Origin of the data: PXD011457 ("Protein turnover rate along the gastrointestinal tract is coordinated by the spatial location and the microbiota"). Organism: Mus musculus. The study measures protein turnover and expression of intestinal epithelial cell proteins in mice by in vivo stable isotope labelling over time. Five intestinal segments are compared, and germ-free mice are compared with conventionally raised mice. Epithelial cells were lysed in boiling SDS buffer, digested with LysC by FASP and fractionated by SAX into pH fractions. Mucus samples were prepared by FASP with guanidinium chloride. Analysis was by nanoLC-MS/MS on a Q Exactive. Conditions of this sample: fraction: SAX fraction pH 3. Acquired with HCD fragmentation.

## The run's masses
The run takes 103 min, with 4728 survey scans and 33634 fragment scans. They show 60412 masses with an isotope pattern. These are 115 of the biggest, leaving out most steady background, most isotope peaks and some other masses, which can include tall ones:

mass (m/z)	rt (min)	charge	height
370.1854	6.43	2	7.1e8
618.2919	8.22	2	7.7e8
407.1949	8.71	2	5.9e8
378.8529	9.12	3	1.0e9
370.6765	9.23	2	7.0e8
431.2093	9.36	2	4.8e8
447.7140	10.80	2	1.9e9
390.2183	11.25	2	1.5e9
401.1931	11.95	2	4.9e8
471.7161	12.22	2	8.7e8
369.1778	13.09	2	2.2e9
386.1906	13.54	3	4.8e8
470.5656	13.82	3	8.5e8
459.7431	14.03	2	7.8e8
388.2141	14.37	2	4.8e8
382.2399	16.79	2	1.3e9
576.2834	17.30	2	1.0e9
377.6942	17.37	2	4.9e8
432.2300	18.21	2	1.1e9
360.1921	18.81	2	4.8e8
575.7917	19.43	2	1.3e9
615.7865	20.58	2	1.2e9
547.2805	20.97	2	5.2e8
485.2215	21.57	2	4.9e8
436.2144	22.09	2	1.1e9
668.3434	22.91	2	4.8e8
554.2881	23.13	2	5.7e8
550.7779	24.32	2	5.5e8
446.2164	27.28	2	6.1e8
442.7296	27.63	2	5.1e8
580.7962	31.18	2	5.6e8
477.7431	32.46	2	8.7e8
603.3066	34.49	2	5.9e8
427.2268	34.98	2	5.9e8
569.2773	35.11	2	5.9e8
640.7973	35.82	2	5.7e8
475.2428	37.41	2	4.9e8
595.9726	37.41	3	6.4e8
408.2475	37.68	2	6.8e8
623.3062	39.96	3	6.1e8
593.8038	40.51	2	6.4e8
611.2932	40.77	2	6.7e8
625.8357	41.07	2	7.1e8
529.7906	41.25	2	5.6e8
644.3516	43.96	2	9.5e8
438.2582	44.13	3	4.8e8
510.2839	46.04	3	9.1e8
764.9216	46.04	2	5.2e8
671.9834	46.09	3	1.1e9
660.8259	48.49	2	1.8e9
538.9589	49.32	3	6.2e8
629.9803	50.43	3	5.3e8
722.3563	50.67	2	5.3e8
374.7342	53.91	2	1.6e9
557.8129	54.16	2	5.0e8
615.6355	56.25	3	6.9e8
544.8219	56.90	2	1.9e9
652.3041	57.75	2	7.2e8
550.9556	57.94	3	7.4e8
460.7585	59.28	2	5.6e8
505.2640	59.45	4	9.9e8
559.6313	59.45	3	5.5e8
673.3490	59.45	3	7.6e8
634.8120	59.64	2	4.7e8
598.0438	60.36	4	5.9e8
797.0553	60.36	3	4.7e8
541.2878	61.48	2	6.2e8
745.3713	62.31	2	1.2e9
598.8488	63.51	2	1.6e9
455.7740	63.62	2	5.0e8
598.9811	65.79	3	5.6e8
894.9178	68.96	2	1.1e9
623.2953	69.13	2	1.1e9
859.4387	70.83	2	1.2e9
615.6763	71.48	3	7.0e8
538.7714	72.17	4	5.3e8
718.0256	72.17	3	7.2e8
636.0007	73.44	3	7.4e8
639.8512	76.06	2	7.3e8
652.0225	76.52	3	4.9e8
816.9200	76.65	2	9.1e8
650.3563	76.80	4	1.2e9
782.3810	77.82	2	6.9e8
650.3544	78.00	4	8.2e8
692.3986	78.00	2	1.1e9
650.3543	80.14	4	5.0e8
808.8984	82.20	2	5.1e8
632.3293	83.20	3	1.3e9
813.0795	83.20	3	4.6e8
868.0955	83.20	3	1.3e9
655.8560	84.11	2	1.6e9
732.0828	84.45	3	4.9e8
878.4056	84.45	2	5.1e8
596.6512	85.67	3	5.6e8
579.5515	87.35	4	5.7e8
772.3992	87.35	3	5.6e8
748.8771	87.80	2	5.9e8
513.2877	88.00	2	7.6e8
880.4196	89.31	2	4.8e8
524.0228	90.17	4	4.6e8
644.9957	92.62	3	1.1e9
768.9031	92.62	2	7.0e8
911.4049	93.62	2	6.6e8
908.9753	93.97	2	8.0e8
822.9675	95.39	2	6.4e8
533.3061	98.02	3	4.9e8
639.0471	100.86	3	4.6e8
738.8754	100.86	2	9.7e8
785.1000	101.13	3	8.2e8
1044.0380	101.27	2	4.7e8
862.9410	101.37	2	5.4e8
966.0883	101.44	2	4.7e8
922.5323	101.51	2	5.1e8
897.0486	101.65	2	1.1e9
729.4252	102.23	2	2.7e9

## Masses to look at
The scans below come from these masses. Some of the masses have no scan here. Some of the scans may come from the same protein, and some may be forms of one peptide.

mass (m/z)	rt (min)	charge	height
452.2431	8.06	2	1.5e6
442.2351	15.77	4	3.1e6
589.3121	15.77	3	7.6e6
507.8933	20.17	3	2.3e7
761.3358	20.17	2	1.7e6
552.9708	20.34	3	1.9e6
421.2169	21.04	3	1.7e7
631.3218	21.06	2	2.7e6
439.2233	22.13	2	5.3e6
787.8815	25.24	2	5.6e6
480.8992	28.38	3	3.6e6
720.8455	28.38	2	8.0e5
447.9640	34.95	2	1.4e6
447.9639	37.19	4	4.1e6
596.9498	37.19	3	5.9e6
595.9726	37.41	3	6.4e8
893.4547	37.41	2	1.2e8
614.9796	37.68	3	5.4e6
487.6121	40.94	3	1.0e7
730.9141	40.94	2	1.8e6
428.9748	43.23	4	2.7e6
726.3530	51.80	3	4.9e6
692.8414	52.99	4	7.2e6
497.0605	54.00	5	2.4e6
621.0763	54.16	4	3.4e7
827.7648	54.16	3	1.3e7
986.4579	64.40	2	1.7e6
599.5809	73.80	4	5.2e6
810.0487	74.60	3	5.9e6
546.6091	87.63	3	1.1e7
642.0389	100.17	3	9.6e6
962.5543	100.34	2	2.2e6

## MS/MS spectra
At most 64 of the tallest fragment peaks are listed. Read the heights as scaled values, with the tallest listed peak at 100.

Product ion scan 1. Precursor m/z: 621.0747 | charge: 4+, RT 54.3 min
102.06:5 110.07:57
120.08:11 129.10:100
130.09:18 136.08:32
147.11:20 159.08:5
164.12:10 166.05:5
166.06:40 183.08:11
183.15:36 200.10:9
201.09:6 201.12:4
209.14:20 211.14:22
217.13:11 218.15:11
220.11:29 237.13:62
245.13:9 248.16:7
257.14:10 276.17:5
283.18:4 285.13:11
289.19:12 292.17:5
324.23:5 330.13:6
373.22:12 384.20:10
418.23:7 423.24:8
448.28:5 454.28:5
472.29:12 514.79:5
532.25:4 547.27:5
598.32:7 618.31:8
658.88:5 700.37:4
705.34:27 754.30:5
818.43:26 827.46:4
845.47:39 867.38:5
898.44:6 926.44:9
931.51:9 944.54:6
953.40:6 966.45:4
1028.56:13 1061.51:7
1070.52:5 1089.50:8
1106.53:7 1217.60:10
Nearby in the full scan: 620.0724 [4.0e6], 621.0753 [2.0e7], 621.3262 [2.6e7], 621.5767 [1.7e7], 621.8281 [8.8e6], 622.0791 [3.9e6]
Top hit: VHFTAERSAYYKPLLSAEEAAK
Confidence: almost certain, 99%
From: Staphylococcal nuclease domain-containing protein 1 (Snd1, Q78PY7)
Annotated peaks:
- 102.06: imm E
- 110.07: imm H
- 120.08: imm F
- 129.10: y1-H2O
- 130.09: y1-NH3
- 136.08: imm Y
- 147.11: y1
- 159.08: internal-SA
- 183.08: internal-AE-H2O
- 183.15: internal-PL-CO
- 201.09: internal-AE
- 201.12: y2-NH3
- 209.14: a2
- 211.14: internal-PL
- 218.15: y2
- 237.13: b2
- 257.14: internal-HF-CO
- 285.13: internal-HF
- 289.19: y3
- 292.17: internal-YK
- 324.23: internal-PLL
- 330.13: internal-AEE
- 384.20: b3
- 418.23: y4
- 514.79: y10^2+
- 547.27: y5
- 618.31: y6
- 705.34: y7
- 818.43: y8
- 931.51: y9
- 1028.56: y10

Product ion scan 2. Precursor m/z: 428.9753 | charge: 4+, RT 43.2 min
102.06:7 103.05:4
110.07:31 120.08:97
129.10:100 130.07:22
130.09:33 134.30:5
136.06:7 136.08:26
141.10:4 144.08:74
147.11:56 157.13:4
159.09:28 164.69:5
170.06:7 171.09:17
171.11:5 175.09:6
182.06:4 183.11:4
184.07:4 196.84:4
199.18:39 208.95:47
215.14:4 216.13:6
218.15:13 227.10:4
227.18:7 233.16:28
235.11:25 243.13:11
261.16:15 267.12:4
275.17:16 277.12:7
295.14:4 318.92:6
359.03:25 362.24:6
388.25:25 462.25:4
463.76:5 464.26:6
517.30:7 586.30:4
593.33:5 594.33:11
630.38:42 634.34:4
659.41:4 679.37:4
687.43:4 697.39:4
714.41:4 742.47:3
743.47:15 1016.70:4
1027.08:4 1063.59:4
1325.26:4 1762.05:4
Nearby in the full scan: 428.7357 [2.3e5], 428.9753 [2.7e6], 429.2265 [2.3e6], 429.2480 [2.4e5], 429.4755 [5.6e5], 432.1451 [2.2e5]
Top hit: none found

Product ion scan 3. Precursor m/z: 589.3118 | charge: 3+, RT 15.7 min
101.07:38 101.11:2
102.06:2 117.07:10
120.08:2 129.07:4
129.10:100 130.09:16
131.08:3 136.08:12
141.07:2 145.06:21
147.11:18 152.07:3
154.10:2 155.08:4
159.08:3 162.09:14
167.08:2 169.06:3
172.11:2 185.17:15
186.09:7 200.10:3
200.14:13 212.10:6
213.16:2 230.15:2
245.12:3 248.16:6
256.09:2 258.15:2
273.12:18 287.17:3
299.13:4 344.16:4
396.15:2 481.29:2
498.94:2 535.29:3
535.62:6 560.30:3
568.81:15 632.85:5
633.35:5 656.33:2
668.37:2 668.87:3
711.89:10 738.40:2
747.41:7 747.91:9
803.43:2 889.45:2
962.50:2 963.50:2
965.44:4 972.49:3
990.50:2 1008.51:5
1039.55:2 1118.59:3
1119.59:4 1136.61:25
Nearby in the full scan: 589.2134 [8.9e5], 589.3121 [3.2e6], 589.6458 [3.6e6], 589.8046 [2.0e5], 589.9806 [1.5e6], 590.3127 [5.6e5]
Top hit: SGQASAKPNLRFSSSTK
Confidence: almost certain, 99%
From: Peroxisomal bifunctional enzyme (Ehhadh, Q9DBM2)
Annotated peaks:
- 101.07: imm Q
- 101.11: imm K
- 117.07: a2
- 120.08: imm F
- 129.10: y1-H2O
- 130.09: y1-NH3
- 145.06: b2
- 147.11: y1
- 230.15: y2-H2O
- 245.12: a3
- 248.16: y2
- 256.09: b3-NH3
- 273.12: b3
- 287.17: internal-SAK
- 344.16: b4
- 481.29: internal-PNLR
- 560.30: y16^3+
- 568.81: y10^2+
- 632.85: y11^2+
- 633.35: y11^2+ iso1
- 656.33: y6
- 668.37: y12^2+
- 668.87: y12^2+ iso1
- 711.89: y13^2+
- 738.40: y14-H2O^2+
- 747.41: y14^2+
- 747.91: y14^2+ iso1
- 1039.55: y9
- 1118.59: y10-H2O
- 1119.59: y10-NH3
- 1136.61: y10

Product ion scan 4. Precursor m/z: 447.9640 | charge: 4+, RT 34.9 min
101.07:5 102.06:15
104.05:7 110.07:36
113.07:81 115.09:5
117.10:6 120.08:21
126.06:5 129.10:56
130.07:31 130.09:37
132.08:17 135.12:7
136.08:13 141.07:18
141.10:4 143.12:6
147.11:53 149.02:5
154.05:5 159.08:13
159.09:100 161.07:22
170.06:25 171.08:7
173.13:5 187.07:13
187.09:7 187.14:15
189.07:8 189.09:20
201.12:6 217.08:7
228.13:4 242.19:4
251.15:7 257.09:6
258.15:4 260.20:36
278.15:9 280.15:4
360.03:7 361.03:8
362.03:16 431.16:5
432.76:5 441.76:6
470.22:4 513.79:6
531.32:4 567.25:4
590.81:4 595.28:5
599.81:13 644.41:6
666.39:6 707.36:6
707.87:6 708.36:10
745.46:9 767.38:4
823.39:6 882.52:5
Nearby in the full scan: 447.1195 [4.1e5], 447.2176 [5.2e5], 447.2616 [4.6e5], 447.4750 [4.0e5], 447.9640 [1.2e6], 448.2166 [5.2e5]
Top hit: GMWSEGN(+0.98)GSHTIRDLK
Confidence: highly likely, 90%
From: Staphylococcal nuclease domain-containing protein 1 (Snd1, Q78PY7)
Annotated peaks:
- 102.06: imm E
- 104.05: imm M
- 110.07: imm H
- 129.10: y1-H2O
- 130.09: y1-NH3
- 147.11: y1
- 159.09: imm W
- 161.07: a2
- 189.07: b2
- 242.19: y2-H2O
- 260.20: y2
- 432.76: y7-H2O^2+
- 441.76: y7^2+
- 513.79: y9^2+
- 531.32: y4
- 590.81: y11-H2O^2+
- 599.81: y11^2+
- 644.41: y5
- 745.46: y6
- 882.52: y7

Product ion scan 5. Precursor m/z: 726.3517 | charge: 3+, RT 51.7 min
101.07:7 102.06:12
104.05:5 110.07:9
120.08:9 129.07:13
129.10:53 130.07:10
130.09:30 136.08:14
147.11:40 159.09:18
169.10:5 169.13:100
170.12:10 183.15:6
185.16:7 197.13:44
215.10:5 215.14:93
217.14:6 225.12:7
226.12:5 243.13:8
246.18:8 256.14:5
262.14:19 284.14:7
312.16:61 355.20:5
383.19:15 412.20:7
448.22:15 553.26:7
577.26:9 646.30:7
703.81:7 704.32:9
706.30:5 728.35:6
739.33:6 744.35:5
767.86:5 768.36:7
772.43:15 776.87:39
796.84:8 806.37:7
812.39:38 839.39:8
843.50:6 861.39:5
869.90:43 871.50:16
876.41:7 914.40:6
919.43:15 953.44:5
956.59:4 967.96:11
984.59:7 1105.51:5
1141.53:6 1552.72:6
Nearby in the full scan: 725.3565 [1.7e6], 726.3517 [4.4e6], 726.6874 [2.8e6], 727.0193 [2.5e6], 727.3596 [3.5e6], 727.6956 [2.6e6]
Top hit: EIPVDAPWQARHAEEWDK
Confidence: almost certain, 99%
From: Amine oxidase [flavin-containing] A (Maoa, Q64133)
Annotated peaks:
- 101.07: imm Q
- 102.06: a1
- 110.07: imm H
- 129.10: y1-H2O
- 130.09: y1-NH3
- 147.11: y1
- 159.09: imm W
- 169.10: internal-AP
- 169.13: internal-PV-CO
- 197.13: internal-PV
- 215.10: internal-VD
- 215.14: a2
- 225.12: b2-H2O
- 243.13: b2
- 256.14: internal-PW-CO
- 262.14: y2
- 284.14: internal-PW
- 312.16: internal-PVD
- 383.19: internal-PVDA
- 412.20: internal-PWQ
- 448.22: y3
- 577.26: y4
- 706.30: y5
- 728.35: y11^2+
- 767.86: y12-H2O^2+
- 768.36: y12-NH3^2+
- 776.87: y12^2+
- 812.39: y13^2+
- 861.39: y14-NH3^2+
- 869.90: y14^2+
- 914.40: y7
- 919.43: y15^2+
- 967.96: y16^2+
- 1141.53: y9
- 1552.72: y12
Probable co-eluting peptide: TVRTTAAAVILKNPSYMDVK, charge 3, m/z 726.74; its peaks: y2 246.18, b8 772.43, y7 839.39, b9 871.50, y8 953.44

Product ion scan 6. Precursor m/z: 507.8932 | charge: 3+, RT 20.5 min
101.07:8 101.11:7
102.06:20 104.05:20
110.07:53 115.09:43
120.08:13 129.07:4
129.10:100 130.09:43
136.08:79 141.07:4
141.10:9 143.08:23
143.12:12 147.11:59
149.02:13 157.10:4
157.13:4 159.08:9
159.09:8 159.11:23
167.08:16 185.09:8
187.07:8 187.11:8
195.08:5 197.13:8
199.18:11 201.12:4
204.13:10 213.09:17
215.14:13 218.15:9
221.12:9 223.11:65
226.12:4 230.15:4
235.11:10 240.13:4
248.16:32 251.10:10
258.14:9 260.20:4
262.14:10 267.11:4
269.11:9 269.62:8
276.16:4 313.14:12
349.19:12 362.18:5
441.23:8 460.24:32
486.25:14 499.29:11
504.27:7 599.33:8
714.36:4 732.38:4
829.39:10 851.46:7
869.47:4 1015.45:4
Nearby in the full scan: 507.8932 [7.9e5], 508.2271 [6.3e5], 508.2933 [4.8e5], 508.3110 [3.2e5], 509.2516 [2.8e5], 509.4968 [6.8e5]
Top hit: AASYNGEDDLHMAK
Confidence: almost certain, 99%
From: Desmoglein-2 (Dsg2, O55111)
Annotated peaks:
- 101.11: imm K
- 102.06: imm E
- 104.05: imm M
- 110.07: imm H
- 115.09: a2
- 129.10: y1-H2O
- 130.09: y1-NH3
- 136.08: imm Y
- 143.08: b2
- 147.11: y1
- 201.12: y2-NH3
- 218.15: y2
- 235.11: y4-NH3^2+
- 349.19: y3
- 486.25: y4
- 599.33: y5
- 714.36: y6
- 829.39: y7
- 1015.45: y9

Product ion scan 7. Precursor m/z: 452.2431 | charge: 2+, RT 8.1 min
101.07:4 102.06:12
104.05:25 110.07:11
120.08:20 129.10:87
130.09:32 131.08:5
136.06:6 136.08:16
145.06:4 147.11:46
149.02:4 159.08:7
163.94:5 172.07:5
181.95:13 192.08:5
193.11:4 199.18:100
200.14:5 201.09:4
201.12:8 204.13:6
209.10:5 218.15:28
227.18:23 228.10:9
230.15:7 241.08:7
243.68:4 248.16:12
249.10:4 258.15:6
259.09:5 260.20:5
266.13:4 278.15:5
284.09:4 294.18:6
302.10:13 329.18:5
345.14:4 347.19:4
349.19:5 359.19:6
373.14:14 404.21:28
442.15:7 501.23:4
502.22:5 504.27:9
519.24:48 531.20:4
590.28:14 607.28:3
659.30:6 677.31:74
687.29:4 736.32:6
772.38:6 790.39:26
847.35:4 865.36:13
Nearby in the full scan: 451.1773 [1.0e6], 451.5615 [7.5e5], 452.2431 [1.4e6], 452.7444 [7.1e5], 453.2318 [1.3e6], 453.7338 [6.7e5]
Top hit: ILGNEETK
Confidence: almost certain, 99%
From: DnaJ homolog subfamily C member 24 (Dnajc24, Q91ZF0)
Annotated peaks:
- 102.06: imm E
- 129.10: y1-H2O
- 130.09: y1-NH3
- 147.11: y1
- 199.18: a2
- 227.18: b2
- 230.15: y2-H2O
- 248.16: y2
- 359.19: y3-H2O
- 373.14: internal-NEE
- 659.30: y6-H2O
- 677.31: y6
- 772.38: y7-H2O
- 790.39: y7

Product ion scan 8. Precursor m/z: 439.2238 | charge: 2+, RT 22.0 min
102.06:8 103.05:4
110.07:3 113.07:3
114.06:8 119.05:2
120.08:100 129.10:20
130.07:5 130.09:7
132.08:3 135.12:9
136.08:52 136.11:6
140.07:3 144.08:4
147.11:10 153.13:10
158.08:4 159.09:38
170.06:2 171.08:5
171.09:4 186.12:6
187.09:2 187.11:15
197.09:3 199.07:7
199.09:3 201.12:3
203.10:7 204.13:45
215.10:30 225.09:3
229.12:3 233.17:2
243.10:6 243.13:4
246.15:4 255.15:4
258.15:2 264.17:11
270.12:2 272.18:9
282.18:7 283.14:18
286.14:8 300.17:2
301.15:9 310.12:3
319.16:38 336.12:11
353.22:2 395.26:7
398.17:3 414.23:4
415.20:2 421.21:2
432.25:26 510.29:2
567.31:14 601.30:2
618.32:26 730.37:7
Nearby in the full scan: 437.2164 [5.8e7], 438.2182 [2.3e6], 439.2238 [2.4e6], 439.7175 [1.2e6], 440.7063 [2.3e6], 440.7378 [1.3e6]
Top hit: KEFPGDGK
Confidence: less likely, 15%
Close rivals: IWDSATGK (less likely, 10%)
From: Synemin (Synm, Q70IV5), if the peptide is right
Annotated peaks for the first candidate:
- 102.06: imm E
- 120.08: imm F
- 129.10: y1-H2O
- 130.09: y1-NH3
- 147.11: y1
- 186.12: y2-H2O
- 187.11: y2-NH3
- 204.13: y2
- 258.15: b2
- 301.15: y3-H2O
- 319.16: y3

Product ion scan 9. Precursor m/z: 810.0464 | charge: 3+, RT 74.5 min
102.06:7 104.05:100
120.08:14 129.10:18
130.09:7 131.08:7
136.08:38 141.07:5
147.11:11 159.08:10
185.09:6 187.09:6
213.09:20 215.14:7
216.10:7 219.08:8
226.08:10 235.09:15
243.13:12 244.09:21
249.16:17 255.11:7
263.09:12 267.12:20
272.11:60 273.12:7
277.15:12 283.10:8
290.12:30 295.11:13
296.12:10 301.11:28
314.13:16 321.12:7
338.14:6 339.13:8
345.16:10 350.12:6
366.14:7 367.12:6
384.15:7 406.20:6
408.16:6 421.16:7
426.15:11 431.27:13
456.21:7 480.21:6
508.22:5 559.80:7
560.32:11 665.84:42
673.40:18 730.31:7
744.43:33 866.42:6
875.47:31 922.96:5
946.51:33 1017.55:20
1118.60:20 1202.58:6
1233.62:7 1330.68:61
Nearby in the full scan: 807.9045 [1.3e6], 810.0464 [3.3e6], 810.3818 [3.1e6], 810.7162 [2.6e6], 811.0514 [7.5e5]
Top hit: ASMMYLENGTPDTAAMALERAGK
Confidence: almost certain, 99%
From: Gamma-soluble NSF attachment protein (Napg, Q9CWZ7)
Annotated peaks:
- 102.06: imm E
- 104.05: imm M
- 129.10: y1-H2O
- 130.09: y1-NH3
- 131.08: a2
- 136.08: imm Y
- 141.07: b2-H2O
- 147.11: y1
- 159.08: b2
- 185.09: internal-PD-CO
- 213.09: internal-PD
- 215.14: internal-LE-CO
- 216.10: internal-EN-CO
- 219.08: internal-SM
- 226.08: internal-EN-H2O
- 235.09: internal-MM-CO
- 243.13: internal-LE
- 244.09: internal-EN
- 249.16: internal-YL-CO
- 255.11: internal-NGT-H2O
- 263.09: internal-MM
- 267.12: internal-MY-CO
- 272.11: b3-H2O
- 273.12: internal-NGT
- 277.15: internal-YL
- 283.10: internal-ENG-H2O
- 290.12: b3
- 295.11: internal-MY
- 296.12: internal-TPD-H2O
- 301.11: internal-ENG
- 314.13: internal-TPD
- 345.16: internal-AAMA
- 350.12: internal-SMM
- 406.20: internal-YLE
- 421.16: b4
- 426.15: internal-MMY
- 431.27: y4
- 456.21: internal-PDTAA
- 559.80: y11^2+
- 560.32: y5
- 665.84: y13^2+
- 673.40: y6
- 744.43: y7
- 866.42: y17^2+
- 875.47: y8
- 922.96: y18^2+
- 946.51: y9
- 1017.55: y10
- 1118.60: y11
- 1233.62: y12
- 1330.68: y13

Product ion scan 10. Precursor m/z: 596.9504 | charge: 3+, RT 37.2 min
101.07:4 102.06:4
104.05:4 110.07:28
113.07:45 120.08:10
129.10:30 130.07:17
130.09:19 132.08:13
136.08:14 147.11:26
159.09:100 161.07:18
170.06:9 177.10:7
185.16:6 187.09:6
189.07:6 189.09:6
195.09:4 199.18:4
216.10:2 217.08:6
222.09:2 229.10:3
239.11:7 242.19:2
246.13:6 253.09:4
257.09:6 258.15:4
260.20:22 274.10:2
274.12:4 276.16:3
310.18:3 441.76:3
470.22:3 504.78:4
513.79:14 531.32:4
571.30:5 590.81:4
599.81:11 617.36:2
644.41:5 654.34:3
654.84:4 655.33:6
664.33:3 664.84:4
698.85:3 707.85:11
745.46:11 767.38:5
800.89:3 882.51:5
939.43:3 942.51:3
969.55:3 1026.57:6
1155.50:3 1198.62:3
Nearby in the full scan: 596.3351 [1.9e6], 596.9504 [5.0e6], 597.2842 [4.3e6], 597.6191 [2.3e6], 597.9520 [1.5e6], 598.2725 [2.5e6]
Same neutral mass as scan 4, in a different charge state, but 2 min later. Shared peaks include that scan's y2, y4, y5, y6, y7, y7^2+, y9^2+ and y11^2+.
Top hit: GMWSEGN(+0.98)GSHTIRDLK
Confidence: almost certain, 99%
From: Staphylococcal nuclease domain-containing protein 1 (Snd1, Q78PY7)
Annotated peaks:
- 102.06: imm E
- 104.05: imm M
- 110.07: imm H
- 129.10: y1-H2O
- 130.09: y1-NH3
- 147.11: y1
- 159.09: imm W
- 161.07: a2
- 189.07: b2
- 189.09: internal-SE-CO
- 217.08: internal-SE
- 239.11: internal-HT
- 242.19: y2-H2O
- 246.13: internal-WS-CO
- 260.20: y2
- 274.10: internal-SEG
- 274.12: internal-WS
- 441.76: y7^2+
- 504.78: y9-H2O^2+
- 513.79: y9^2+
- 531.32: y4
- 571.30: y10^2+
- 590.81: y11-H2O^2+
- 599.81: y11^2+
- 644.41: y5
- 655.33: y12-H2O^2+
- 664.33: y12^2+
- 664.84: y12^2+ iso1
- 698.85: y13-H2O^2+
- 707.85: y13^2+
- 745.46: y6
- 800.89: y14^2+
- 882.51: y7
- 969.55: y8
- 1026.57: y9
- 1198.62: y11

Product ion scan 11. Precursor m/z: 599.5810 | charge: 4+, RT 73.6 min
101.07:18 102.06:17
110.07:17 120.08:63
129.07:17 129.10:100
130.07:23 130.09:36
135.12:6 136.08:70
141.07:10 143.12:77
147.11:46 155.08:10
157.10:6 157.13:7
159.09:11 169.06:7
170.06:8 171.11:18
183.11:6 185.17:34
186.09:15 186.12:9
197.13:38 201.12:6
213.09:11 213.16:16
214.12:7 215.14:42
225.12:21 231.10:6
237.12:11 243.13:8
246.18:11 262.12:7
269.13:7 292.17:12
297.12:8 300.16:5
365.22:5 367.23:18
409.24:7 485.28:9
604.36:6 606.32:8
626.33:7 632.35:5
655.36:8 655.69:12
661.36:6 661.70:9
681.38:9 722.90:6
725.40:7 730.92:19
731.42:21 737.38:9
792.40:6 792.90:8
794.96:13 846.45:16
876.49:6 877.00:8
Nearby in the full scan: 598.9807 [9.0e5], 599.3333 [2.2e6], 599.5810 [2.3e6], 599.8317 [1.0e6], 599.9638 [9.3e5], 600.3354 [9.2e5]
Top hit: ELGIETYKVNVNERLVQYVK via the M+1 peak
Confidence: almost certain, 99%
From: Amine oxidase [flavin-containing] A (Maoa, Q64133)
Annotated peaks:
- 101.07: imm Q
- 102.06: a1
- 129.10: y1-H2O
- 130.09: y1-NH3
- 136.08: imm Y
- 147.11: y1
- 215.14: a2
- 225.12: b2-H2O
- 243.13: b2
- 246.18: y2
- 300.16: b3
- 409.24: y3
- 661.36: y16^3+
- 661.70: y16^3+ iso1
- 681.38: y11^2+
- 730.92: y12^2+
- 731.42: y12^2+ iso1
- 794.96: y13^2+
- 876.49: y14^2+
- 877.00: y14^2+ iso1

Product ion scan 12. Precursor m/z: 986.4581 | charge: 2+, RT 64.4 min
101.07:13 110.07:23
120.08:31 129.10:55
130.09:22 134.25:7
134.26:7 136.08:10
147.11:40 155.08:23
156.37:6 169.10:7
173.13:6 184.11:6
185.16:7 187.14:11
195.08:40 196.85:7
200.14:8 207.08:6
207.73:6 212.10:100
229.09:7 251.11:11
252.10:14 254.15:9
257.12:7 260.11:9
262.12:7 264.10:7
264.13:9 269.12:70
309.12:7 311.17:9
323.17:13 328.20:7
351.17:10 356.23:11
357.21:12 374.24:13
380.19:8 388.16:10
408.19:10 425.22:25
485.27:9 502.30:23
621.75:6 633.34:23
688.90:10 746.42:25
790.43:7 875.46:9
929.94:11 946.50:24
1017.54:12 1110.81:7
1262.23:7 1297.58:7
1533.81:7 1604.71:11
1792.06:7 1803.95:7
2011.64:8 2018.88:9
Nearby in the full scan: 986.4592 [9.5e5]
Top hit: NPGVGNGDDEAAELMQQVK
Confidence: almost certain, 99%
From: Microtubule-associated protein RP/EB family member 1 (Mapre1, Q61166)
Annotated peaks:
- 101.07: imm Q
- 129.10: y1-H2O
- 130.09: y1-NH3
- 147.11: y1
- 155.08: internal-PG
- 184.11: a2
- 195.08: b2-NH3
- 212.10: b2
- 229.09: internal-GNG
- 251.11: b3-H2O
- 252.10: b3-NH3
- 254.15: internal-PGV
- 257.12: internal-QQ
- 260.11: internal-MQ
- 269.12: b3
- 311.17: internal-PGVG
- 351.17: b4-NH3
- 356.23: y3-H2O
- 357.21: y3-NH3
- 374.24: y3
- 388.16: internal-MQQ
- 408.19: b5-NH3
- 425.22: b5
- 485.27: y4-NH3
- 502.30: y4
- 633.34: y5
- 746.42: y6
- 875.46: y7
- 946.50: y8
- 1017.54: y9
- 1604.71: y15

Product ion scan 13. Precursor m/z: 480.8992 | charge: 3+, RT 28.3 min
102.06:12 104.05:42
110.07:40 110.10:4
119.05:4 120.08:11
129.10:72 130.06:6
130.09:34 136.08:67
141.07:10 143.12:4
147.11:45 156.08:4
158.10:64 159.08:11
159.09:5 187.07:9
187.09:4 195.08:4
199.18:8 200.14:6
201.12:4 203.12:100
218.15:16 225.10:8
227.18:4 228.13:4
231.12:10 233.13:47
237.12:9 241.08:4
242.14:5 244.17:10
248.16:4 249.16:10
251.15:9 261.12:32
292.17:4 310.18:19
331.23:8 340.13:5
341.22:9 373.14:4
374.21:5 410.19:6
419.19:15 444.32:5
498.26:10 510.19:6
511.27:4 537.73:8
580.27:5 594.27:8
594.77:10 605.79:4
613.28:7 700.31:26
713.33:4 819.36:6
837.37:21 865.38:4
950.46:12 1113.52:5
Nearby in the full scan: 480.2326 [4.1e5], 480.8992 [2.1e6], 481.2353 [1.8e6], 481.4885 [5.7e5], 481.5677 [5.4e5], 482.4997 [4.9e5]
Top hit: MVPYLHSDSTYK
Confidence: almost certain, 99%
From: tRNA (guanine(10)-N(2))-methyltransferase TRMT11 (Trmt11, Q9CWH5)
Annotated peaks:
- 104.05: imm M
- 110.07: imm H
- 129.10: y1-H2O
- 130.09: y1-NH3
- 136.08: imm Y
- 147.11: y1
- 203.12: a2
- 225.10: internal-HS
- 231.12: b2
- 233.13: internal-PY-CO
- 251.15: internal-LH
- 261.12: internal-PY
- 292.17: y2-H2O
- 310.18: y2
- 340.13: internal-HSD
- 374.21: internal-PYL
- 410.19: y7-H2O^2+
- 419.19: y7^2+
- 498.26: y4
- 511.27: internal-PYLH
- 605.79: y10^2+
- 613.28: y5
- 700.31: y6
- 713.33: internal-PYLHSD
- 819.36: y7-H2O
- 837.37: y7
- 950.46: y8
- 1113.52: y9

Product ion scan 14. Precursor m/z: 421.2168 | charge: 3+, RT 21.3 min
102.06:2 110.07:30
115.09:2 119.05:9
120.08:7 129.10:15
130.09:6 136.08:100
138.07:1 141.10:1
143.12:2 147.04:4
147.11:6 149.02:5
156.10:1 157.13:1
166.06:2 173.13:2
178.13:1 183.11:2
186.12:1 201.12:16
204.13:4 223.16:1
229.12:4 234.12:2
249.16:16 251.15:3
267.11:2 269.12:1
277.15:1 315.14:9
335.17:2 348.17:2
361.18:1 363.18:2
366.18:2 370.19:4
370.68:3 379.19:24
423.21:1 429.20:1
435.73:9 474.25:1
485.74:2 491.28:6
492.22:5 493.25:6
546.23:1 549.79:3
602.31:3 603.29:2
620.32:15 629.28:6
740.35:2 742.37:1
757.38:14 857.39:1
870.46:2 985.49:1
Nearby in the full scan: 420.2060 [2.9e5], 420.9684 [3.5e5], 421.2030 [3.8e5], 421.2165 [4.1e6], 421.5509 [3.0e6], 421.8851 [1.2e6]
Top hit: YLDIHERMGK
Confidence: almost certain, 99%
From: Mitochondrial import inner membrane translocase subunit Tim10 (Timm10, P62073)
Annotated peaks:
- 102.06: imm E
- 110.07: imm H
- 129.10: y1-H2O
- 130.09: y1-NH3
- 136.08: imm Y
- 147.11: y1
- 186.12: y2-H2O
- 201.12: internal-LD-CO
- 204.13: y2
- 223.16: internal-IH-CO
- 229.12: internal-LD
- 249.16: a2
- 251.15: internal-IH
- 267.11: internal-HE
- 277.15: b2
- 335.17: y3
- 366.18: internal-DIH
- 370.19: y6-H2O^2+
- 370.68: y6-NH3^2+
- 379.19: y6^2+
- 423.21: internal-HER
- 435.73: y7^2+
- 474.25: y4-NH3
- 491.28: y4
- 493.25: y8^2+
- 549.79: y9^2+
- 602.31: y5-H2O
- 603.29: y5-NH3
- 620.32: y5
- 740.35: y6-NH3
- 757.38: y6
- 870.46: y7
- 985.49: y8

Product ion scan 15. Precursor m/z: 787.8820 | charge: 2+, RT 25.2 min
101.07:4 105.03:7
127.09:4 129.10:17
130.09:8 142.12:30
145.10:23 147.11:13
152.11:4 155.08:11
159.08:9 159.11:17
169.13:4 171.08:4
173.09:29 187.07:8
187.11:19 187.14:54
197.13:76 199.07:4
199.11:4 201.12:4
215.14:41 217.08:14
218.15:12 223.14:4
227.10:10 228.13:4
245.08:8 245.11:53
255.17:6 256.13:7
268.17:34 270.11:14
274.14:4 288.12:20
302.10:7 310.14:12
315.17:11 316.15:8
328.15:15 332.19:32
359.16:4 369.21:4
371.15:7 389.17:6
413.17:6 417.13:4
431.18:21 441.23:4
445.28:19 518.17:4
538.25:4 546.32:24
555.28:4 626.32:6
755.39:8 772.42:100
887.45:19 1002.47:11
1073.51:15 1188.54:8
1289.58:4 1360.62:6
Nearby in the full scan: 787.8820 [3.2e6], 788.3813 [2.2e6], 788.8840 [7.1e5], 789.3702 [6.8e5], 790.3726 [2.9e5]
Top hit: ITATDADDPETLNAK
Confidence: almost certain, 99%
From: Desmoglein-2 (Dsg2, O55111)
Annotated peaks:
- 129.10: y1-H2O
- 130.09: y1-NH3
- 145.10: internal-TA-CO
- 147.11: y1
- 155.08: internal-TA-H2O
- 159.08: internal-DA-CO
- 173.09: internal-TA
- 187.07: internal-DA
- 187.14: a2
- 197.13: b2-H2O
- 199.07: internal-TD-H2O
- 199.11: internal-PE-CO
- 201.12: y2-NH3
- 215.14: b2
- 217.08: internal-TD
- 218.15: y2
- 227.10: internal-PE
- 228.13: internal-LN
- 256.13: internal-TAT-H2O
- 268.17: b3-H2O
- 270.11: internal-ATD-H2O
- 274.14: internal-TAT
- 288.12: internal-ATD
- 302.10: internal-DAD
- 310.14: internal-PET-H2O
- 315.17: y3-NH3
- 328.15: internal-PET
- 332.19: y3
- 359.16: internal-ATDA
- 369.21: b4-H2O
- 389.17: internal-TATD
- 417.13: internal-DADD
- 441.23: internal-PETL
- 445.28: y4
- 546.32: y5
- 555.28: b6-H2O
- 626.32: internal-PETLNA
- 755.39: y7-NH3
- 772.42: y7
- 887.45: y8
- 1002.47: y9
- 1073.51: y10
- 1188.54: y11
- 1289.58: y12
- 1360.62: y13

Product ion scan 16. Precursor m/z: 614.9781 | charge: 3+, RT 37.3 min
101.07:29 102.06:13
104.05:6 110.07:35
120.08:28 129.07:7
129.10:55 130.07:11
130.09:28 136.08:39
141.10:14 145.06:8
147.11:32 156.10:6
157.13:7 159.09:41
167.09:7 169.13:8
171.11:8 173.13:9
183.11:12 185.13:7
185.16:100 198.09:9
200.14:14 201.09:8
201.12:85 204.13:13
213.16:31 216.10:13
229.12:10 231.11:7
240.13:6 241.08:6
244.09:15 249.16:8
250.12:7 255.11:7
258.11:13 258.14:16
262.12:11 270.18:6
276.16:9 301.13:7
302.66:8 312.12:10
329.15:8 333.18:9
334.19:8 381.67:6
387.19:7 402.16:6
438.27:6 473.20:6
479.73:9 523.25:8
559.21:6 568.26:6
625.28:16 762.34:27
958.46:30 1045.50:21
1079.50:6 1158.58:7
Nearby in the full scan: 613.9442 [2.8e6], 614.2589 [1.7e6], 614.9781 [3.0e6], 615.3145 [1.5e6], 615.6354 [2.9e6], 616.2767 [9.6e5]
Top hit: VLGSQEALSPVH(+57.02)YEEK
Confidence: more likely than not, 70%
Close rivals: VLGSQEALSPVHYE(+57.02)EK (less likely, 5%)
From: Amine oxidase [flavin-containing] A (Maoa, Q64133), if the peptide is right
Annotated peaks for the first candidate:
- 101.07: imm Q
- 102.06: imm E
- 110.07: imm H
- 129.10: y1-H2O
- 130.09: y1-NH3
- 136.08: imm Y
- 145.06: internal-GS
- 147.11: y1
- 157.13: internal-AL-CO
- 171.11: internal-LG
- 173.13: internal-LS-CO
- 183.11: internal-LS-H2O
- 185.13: internal-AL
- 185.16: a2
- 198.09: internal-SQ-H2O
- 201.09: internal-EA
- 201.12: internal-LS
- 213.16: b2
- 216.10: internal-SQ
- 258.11: internal-QE
- 258.14: y2-H2O
- 270.18: b3
- 276.16: y2
- 329.15: internal-QEA
- 381.67: y5^2+
- 387.19: y3-H2O
- 402.16: internal-GSQE
- 479.73: y7^2+
- 523.25: y8^2+
- 568.26: y4
- 762.34: y5
- 958.46: y7
- 1045.50: y8
- 1158.58: y9

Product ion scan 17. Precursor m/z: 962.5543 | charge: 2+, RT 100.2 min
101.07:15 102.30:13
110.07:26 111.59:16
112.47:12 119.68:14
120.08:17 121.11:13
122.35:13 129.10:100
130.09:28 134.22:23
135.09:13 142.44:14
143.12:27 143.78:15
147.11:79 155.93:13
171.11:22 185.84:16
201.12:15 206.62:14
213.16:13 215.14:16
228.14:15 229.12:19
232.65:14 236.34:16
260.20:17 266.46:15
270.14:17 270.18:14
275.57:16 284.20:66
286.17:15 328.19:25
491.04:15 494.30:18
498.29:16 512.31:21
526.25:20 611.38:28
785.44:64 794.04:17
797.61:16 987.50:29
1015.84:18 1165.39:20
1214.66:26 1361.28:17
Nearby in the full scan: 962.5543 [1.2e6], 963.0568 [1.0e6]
Top hit: LGILDVVVKSDPVEEAIK
Confidence: almost certain, 99%
From: Peroxisomal bifunctional enzyme (Ehhadh, Q9DBM2)
Annotated peaks:
- 129.10: y1-H2O
- 130.09: y1-NH3
- 143.12: a2
- 147.11: y1
- 171.11: b2
- 260.20: y2
- 284.20: b3
- 328.19: internal-LDV
- 494.30: b5-H2O
- 512.31: b5
- 526.25: internal-PVEEA
- 611.38: b6
- 785.44: y7
- 987.50: y9
- 1214.66: y11

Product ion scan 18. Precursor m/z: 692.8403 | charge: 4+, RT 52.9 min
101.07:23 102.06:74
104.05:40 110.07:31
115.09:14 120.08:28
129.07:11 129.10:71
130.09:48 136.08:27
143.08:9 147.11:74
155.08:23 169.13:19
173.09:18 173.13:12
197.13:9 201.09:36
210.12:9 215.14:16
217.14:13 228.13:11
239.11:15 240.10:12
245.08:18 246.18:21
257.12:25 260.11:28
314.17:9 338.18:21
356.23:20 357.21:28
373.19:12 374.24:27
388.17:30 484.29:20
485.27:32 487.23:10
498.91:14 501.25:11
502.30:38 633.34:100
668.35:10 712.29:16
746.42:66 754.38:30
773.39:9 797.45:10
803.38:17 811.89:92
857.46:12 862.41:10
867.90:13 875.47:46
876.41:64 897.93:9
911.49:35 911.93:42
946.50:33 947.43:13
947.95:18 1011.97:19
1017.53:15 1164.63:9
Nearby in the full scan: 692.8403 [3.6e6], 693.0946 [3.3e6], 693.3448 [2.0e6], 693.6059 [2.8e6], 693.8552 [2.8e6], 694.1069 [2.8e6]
Relative to scan 12, the neutral mass is about 796.43 Da heavier. The peaks in common include scan 12's y1, y3, y4, y5, y6, y7 and y8.
Top hit: AGPGMVRKNPGVGNGDDEAAELMQQVK
Confidence: almost certain, 99%
From: Microtubule-associated protein RP/EB family member 1 (Mapre1, Q61166)
Annotated peaks:
- 101.07: a2
- 102.06: imm E
- 104.05: imm M
- 115.09: internal-AA-CO
- 129.07: b2
- 129.10: y1-H2O
- 130.09: y1-NH3
- 143.08: internal-AA
- 147.11: y1
- 155.08: internal-GP
- 173.09: internal-EA-CO
- 201.09: internal-EA
- 228.13: internal-QV
- 245.08: internal-DE
- 246.18: y2
- 257.12: internal-QQ
- 260.11: internal-MQ
- 314.17: internal-AEL
- 356.23: y3-H2O
- 357.21: y3-NH3
- 373.19: internal-LMQ
- 374.24: y3
- 388.17: internal-MQQ
- 484.29: y4-H2O
- 485.27: y4-NH3
- 487.23: internal-MQQV
- 501.25: internal-LMQQ
- 502.30: y4
- 633.34: y5
- 668.35: b14^2+
- 746.42: y6
- 754.38: b16^2+
- 797.45: b8
- 803.38: b17-NH3^2+
- 811.89: b17^2+
- 857.46: y7-H2O
- 867.90: b18-NH3^2+
- 875.47: y7
- 876.41: b18^2+
- 911.49: b9
- 911.93: b19^2+
- 946.50: y8
- 1011.97: b21^2+
- 1164.63: b12

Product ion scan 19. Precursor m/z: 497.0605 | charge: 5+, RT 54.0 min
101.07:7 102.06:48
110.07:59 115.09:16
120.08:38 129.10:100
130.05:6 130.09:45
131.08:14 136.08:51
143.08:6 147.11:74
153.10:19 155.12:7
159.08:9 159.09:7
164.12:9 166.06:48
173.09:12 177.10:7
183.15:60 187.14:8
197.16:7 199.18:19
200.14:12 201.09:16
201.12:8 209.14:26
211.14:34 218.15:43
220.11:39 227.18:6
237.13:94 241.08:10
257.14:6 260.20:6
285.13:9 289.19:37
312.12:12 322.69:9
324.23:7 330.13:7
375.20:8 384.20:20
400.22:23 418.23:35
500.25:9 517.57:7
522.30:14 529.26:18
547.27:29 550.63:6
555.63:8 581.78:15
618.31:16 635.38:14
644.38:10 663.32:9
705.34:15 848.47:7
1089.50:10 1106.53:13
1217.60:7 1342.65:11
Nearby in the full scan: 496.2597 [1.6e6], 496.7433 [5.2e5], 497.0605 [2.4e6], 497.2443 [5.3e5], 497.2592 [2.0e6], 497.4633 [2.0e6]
The same neutral mass as scan 1, in a different charge state and at about the same time. Shared peaks include that scan's b3, y1, y2, y3, y4, y5, y6 and y7.
Top hit: VHFTAERSAYYKPLLSAEEAAK
Confidence: almost certain, 99%
From: Staphylococcal nuclease domain-containing protein 1 (Snd1, Q78PY7)
Annotated peaks:
- 102.06: imm E
- 110.07: imm H
- 115.09: internal-AA-CO
- 120.08: imm F
- 129.10: y1-H2O
- 130.09: y1-NH3
- 131.08: internal-SA-CO
- 136.08: imm Y
- 143.08: internal-AA
- 147.11: y1
- 159.08: internal-SA
- 173.09: internal-TA
- 183.15: internal-PL-CO
- 199.18: internal-LL-CO
- 200.14: y2-H2O
- 201.09: internal-AE
- 201.12: y2-NH3
- 209.14: a2
- 211.14: internal-PL
- 218.15: y2
- 227.18: internal-LL
- 237.13: b2
- 257.14: internal-HF-CO
- 285.13: internal-HF
- 289.19: y3
- 312.12: internal-AEE-H2O
- 324.23: internal-PLL
- 330.13: internal-AEE
- 384.20: b3
- 400.22: y4-H2O
- 418.23: y4
- 500.25: b9^2+
- 529.26: y5-H2O
- 547.27: y5
- 581.78: b10^2+
- 618.31: y6
- 663.32: b11^2+
- 705.34: y7

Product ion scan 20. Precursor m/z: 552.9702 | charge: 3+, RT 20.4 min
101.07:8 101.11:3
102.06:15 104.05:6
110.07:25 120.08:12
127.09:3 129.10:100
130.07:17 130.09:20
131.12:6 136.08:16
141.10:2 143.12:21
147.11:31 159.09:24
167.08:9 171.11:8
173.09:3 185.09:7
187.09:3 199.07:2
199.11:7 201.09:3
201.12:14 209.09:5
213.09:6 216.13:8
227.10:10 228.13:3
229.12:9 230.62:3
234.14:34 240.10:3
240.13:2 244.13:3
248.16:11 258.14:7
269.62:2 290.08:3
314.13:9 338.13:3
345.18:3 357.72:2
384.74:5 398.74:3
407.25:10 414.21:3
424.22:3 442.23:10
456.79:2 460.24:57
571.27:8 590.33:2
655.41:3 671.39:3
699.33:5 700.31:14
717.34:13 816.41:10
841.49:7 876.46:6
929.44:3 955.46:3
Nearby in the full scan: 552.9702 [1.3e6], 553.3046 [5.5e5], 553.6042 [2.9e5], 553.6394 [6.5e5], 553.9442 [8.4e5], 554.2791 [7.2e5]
Top hit: VAKKDIWVQEPESK
Confidence: almost certain, 99%
From: Amine oxidase [flavin-containing] A (Maoa, Q64133)
Annotated peaks:
- 101.07: imm Q
- 101.11: imm K
- 102.06: imm E
- 129.10: y1-H2O
- 130.09: y1-NH3
- 141.10: b3-H2O^2+
- 143.12: a2
- 147.11: y1
- 159.09: imm W
- 171.11: b2
- 173.09: y3-H2O^2+
- 199.11: internal-EP-CO
- 201.12: internal-DI-CO
- 209.09: internal-EP-H2O
- 216.13: y2-H2O
- 227.10: internal-EP
- 228.13: internal-VQ
- 229.12: internal-DI
- 230.62: y4^2+
- 234.14: y2
- 244.13: internal-KD
- 314.13: internal-PES
- 345.18: y3-H2O
- 414.21: internal-WVQ
- 442.23: y4-H2O
- 460.24: y4
- 571.27: y5-H2O
- 590.33: b10-H2O^2+
- 655.41: b6
- 699.33: y6-H2O
- 700.31: y6-NH3
- 717.34: y6
- 816.41: y7
- 841.49: b7

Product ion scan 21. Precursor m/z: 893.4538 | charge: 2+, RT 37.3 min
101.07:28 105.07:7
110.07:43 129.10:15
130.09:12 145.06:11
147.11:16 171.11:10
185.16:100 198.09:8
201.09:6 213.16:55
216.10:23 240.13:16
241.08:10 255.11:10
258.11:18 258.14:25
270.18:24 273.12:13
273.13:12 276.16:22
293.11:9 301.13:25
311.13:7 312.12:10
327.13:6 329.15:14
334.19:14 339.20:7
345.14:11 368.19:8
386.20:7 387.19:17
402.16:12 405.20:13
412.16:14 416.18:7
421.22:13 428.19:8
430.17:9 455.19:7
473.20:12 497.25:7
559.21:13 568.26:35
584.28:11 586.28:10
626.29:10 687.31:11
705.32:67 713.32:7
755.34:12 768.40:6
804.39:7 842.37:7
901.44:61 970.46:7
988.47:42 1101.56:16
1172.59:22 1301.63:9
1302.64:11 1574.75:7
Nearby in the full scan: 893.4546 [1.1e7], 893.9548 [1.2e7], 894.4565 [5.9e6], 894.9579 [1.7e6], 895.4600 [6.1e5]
Top hit: VLGSQEALSPVHYEEK
Confidence: almost certain, 99%
From: Amine oxidase [flavin-containing] A (Maoa, Q64133)
Annotated peaks:
- 101.07: imm Q
- 110.07: imm H
- 129.10: y1-H2O
- 130.09: y1-NH3
- 145.06: internal-GS
- 147.11: y1
- 171.11: internal-LG
- 185.16: a2
- 198.09: internal-SQ-H2O
- 201.09: internal-EA
- 213.16: b2
- 216.10: internal-SQ
- 255.11: internal-GSQ-H2O
- 258.11: internal-QE
- 258.14: y2-H2O
- 270.18: b3
- 273.12: internal-GSQ
- 273.13: internal-HY-CO
- 276.16: y2
- 293.11: internal-YE
- 301.13: internal-HY
- 311.13: internal-QEA-H2O
- 327.13: internal-SQE-H2O
- 329.15: internal-QEA
- 334.19: internal-PVH
- 339.20: b4-H2O
- 345.14: internal-SQE
- 386.20: internal-LGSQ
- 387.19: y3-H2O
- 402.16: internal-GSQE
- 405.20: y3
- 412.16: internal-HYE-H2O
- 416.18: internal-SQEA
- 421.22: internal-SPVH
- 430.17: internal-HYE
- 497.25: internal-PVHY
- 559.21: internal-HYEE
- 568.26: y4
- 626.29: internal-PVHYE
- 687.31: y5-H2O
- 705.32: y5
- 755.34: internal-PVHYEE
- 804.39: y6
- 901.44: y7
- 970.46: y8-H2O
- 988.47: y8
- 1101.56: y9
- 1172.59: y10
- 1301.63: y11
- 1302.64: y11 iso1

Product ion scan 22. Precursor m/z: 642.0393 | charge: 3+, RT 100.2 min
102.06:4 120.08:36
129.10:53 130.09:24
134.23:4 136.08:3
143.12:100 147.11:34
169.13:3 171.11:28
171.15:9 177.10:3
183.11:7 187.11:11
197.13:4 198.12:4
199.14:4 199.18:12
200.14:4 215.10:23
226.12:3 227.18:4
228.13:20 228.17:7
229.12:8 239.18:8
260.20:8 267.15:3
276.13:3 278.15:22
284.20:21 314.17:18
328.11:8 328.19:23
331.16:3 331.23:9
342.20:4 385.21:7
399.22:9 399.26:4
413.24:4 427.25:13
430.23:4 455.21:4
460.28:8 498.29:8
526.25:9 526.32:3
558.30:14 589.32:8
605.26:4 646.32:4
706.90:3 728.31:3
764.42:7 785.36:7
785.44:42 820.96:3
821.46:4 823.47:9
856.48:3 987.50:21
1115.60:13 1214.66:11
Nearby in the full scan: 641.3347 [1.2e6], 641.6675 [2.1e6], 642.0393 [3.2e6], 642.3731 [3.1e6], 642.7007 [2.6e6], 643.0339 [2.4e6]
Same neutral mass as scan 17, at another charge and at about the same time. The peaks in common include scan 17's b2, b3, y1, y2, y7, y9 and y11.
Top hit: LGILDVVVKSDPVEEAIK
Confidence: almost certain, 99%
From: Peroxisomal bifunctional enzyme (Ehhadh, Q9DBM2)
Annotated peaks:
- 102.06: imm E
- 129.10: y1-H2O
- 130.09: y1-NH3
- 143.12: a2
- 147.11: y1
- 169.13: internal-PV-CO
- 171.11: b2
- 171.15: internal-VV-CO
- 187.11: internal-DV-CO
- 197.13: internal-PV
- 199.14: internal-VV
- 199.18: internal-IL-CO
- 215.10: internal-DV
- 227.18: internal-IL
- 228.17: internal-VK
- 229.12: internal-LD
- 260.20: y2
- 284.20: b3
- 314.17: internal-DVV
- 328.19: internal-LDV
- 331.16: internal-KSD
- 331.23: y3
- 342.20: internal-ILD
- 399.22: internal-GILD
- 413.24: internal-DVVV
- 427.25: internal-LDVV
- 430.23: internal-VKSD
- 455.21: internal-PVEE
- 460.28: y4
- 526.25: internal-PVEEA
- 558.30: y10^2+
- 589.32: y5
- 706.90: y13^2+
- 764.42: y14^2+
- 785.44: y7
- 820.96: y15^2+
- 821.46: y15^2+ iso1
- 987.50: y9
- 1115.60: y10
- 1214.66: y11

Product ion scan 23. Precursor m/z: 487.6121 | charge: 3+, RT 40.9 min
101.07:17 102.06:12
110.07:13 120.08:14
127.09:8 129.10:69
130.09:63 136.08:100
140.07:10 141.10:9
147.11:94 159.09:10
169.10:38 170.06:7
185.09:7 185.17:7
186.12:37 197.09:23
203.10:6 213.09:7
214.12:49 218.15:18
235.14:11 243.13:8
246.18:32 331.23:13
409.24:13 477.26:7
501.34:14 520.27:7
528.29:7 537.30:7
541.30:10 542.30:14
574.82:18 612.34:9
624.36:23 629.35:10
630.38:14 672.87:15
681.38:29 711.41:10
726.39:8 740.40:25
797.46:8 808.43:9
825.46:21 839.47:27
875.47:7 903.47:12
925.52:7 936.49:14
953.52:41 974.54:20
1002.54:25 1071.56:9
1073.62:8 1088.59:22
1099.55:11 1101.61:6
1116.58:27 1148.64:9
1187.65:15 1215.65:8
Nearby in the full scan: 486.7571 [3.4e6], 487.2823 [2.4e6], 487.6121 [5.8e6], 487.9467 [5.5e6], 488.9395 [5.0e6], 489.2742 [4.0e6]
Top hit: VNVNERLVQYVK
Confidence: almost certain, 99%
From: Amine oxidase [flavin-containing] A (Maoa, Q64133)
Annotated peaks:
- 101.07: imm Q
- 102.06: imm E
- 129.10: y1-H2O
- 130.09: y1-NH3
- 136.08: imm Y
- 147.11: y1
- 186.12: a2
- 197.09: b2-NH3
- 214.12: b2
- 246.18: y2
- 409.24: y3
- 520.27: y4-NH3
- 537.30: y4
- 574.82: y9^2+
- 624.36: y10^2+
- 672.87: y11-NH3^2+
- 681.38: y11^2+
- 797.46: a7
- 808.43: b7-NH3
- 825.46: b7
- 1148.64: y9
- 1187.65: a10
- 1215.65: b10

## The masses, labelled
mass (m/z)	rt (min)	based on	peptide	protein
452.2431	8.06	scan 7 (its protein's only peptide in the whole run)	ILGNEETK	Dnajc24 (rests on one peptide)
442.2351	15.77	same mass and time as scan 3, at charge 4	SGQASAKPNLRFSSSTK	Ehhadh
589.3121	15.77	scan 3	SGQASAKPNLRFSSSTK	Ehhadh
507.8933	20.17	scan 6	AASYNGEDDLHMAK	Dsg2
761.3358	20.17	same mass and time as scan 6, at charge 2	AASYNGEDDLHMAK	Dsg2
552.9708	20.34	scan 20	VAKKDIWVQEPESK	Maoa
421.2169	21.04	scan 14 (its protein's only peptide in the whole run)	YLDIHERMGK	Timm10 (rests on one peptide)
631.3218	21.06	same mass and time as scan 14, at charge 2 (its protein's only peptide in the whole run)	YLDIHERMGK	Timm10 (rests on one peptide)
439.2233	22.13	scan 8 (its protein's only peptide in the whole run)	KEFPGDGK (only a guess)	Synm, if the peptide is right (rests on one peptide)
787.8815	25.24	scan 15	ITATDADDPETLNAK	Dsg2
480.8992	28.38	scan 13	MVPYLHSDSTYK	Trmt11
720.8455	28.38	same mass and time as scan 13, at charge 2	MVPYLHSDSTYK	Trmt11
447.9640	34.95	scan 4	GMWSEGN(+0.98)GSHTIRDLK	Snd1
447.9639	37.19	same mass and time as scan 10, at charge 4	GMWSEGN(+0.98)GSHTIRDLK	Snd1
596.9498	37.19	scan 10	GMWSEGN(+0.98)GSHTIRDLK	Snd1
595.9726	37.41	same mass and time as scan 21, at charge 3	VLGSQEALSPVHYEEK	Maoa
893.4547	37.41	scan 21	VLGSQEALSPVHYEEK	Maoa
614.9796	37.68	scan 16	VLGSQEALSPVH(+57.02)YEEK (uncertain)	Maoa, if the peptide is right
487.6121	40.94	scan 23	VNVNERLVQYVK	Maoa
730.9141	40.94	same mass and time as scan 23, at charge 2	VNVNERLVQYVK	Maoa
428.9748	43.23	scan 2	unknown	-
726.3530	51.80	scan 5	EIPVDAPWQARHAEEWDK	Maoa
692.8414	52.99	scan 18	AGPGMVRKNPGVGNGDDEAAELMQQVK	Mapre1
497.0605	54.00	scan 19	VHFTAERSAYYKPLLSAEEAAK	Snd1
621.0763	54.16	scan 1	VHFTAERSAYYKPLLSAEEAAK	Snd1
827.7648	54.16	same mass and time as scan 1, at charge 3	VHFTAERSAYYKPLLSAEEAAK	Snd1
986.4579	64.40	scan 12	NPGVGNGDDEAAELMQQVK	Mapre1
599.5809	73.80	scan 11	ELGIETYKVNVNERLVQYVK via the M+1 peak	Maoa
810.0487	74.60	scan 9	ASMMYLENGTPDTAAMALERAGK	Napg
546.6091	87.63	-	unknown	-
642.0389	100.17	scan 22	LGILDVVVKSDPVEEAIK	Ehhadh
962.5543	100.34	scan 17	LGILDVVVKSDPVEEAIK	Ehhadh

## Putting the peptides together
- Scans 1, 4, 10 and 19: 2 peptides of Staphylococcal nuclease domain-containing protein 1 (Snd1, Q78PY7). These scans cover residues 162-177 and 630-651 of its 910 residues.
- Scans 3, 17 and 22: 2 peptides of Peroxisomal bifunctional enzyme (Ehhadh, Q9DBM2). These scans cover residues 164-181 and 349-365 of its 718 residues.
- Scans 5, 11, 20, 21 and 23: 5 peptides of Amine oxidase [flavin-containing] A (Maoa, Q64133). These scans cover residues 83-102, 137-154, 380-395 and 466-479 of its 526 residues. Scan 16 may belong here too.
- Scans 6 and 15: 2 peptides of Desmoglein-2 (Dsg2, O55111). These scans cover residues 186-200 and 784-797 of its 1122 residues.
- Scans 12 and 18: 2 peptides of Microtubule-associated protein RP/EB family member 1 (Mapre1, Q61166). These scans cover residues 175-201 of its 268 residues.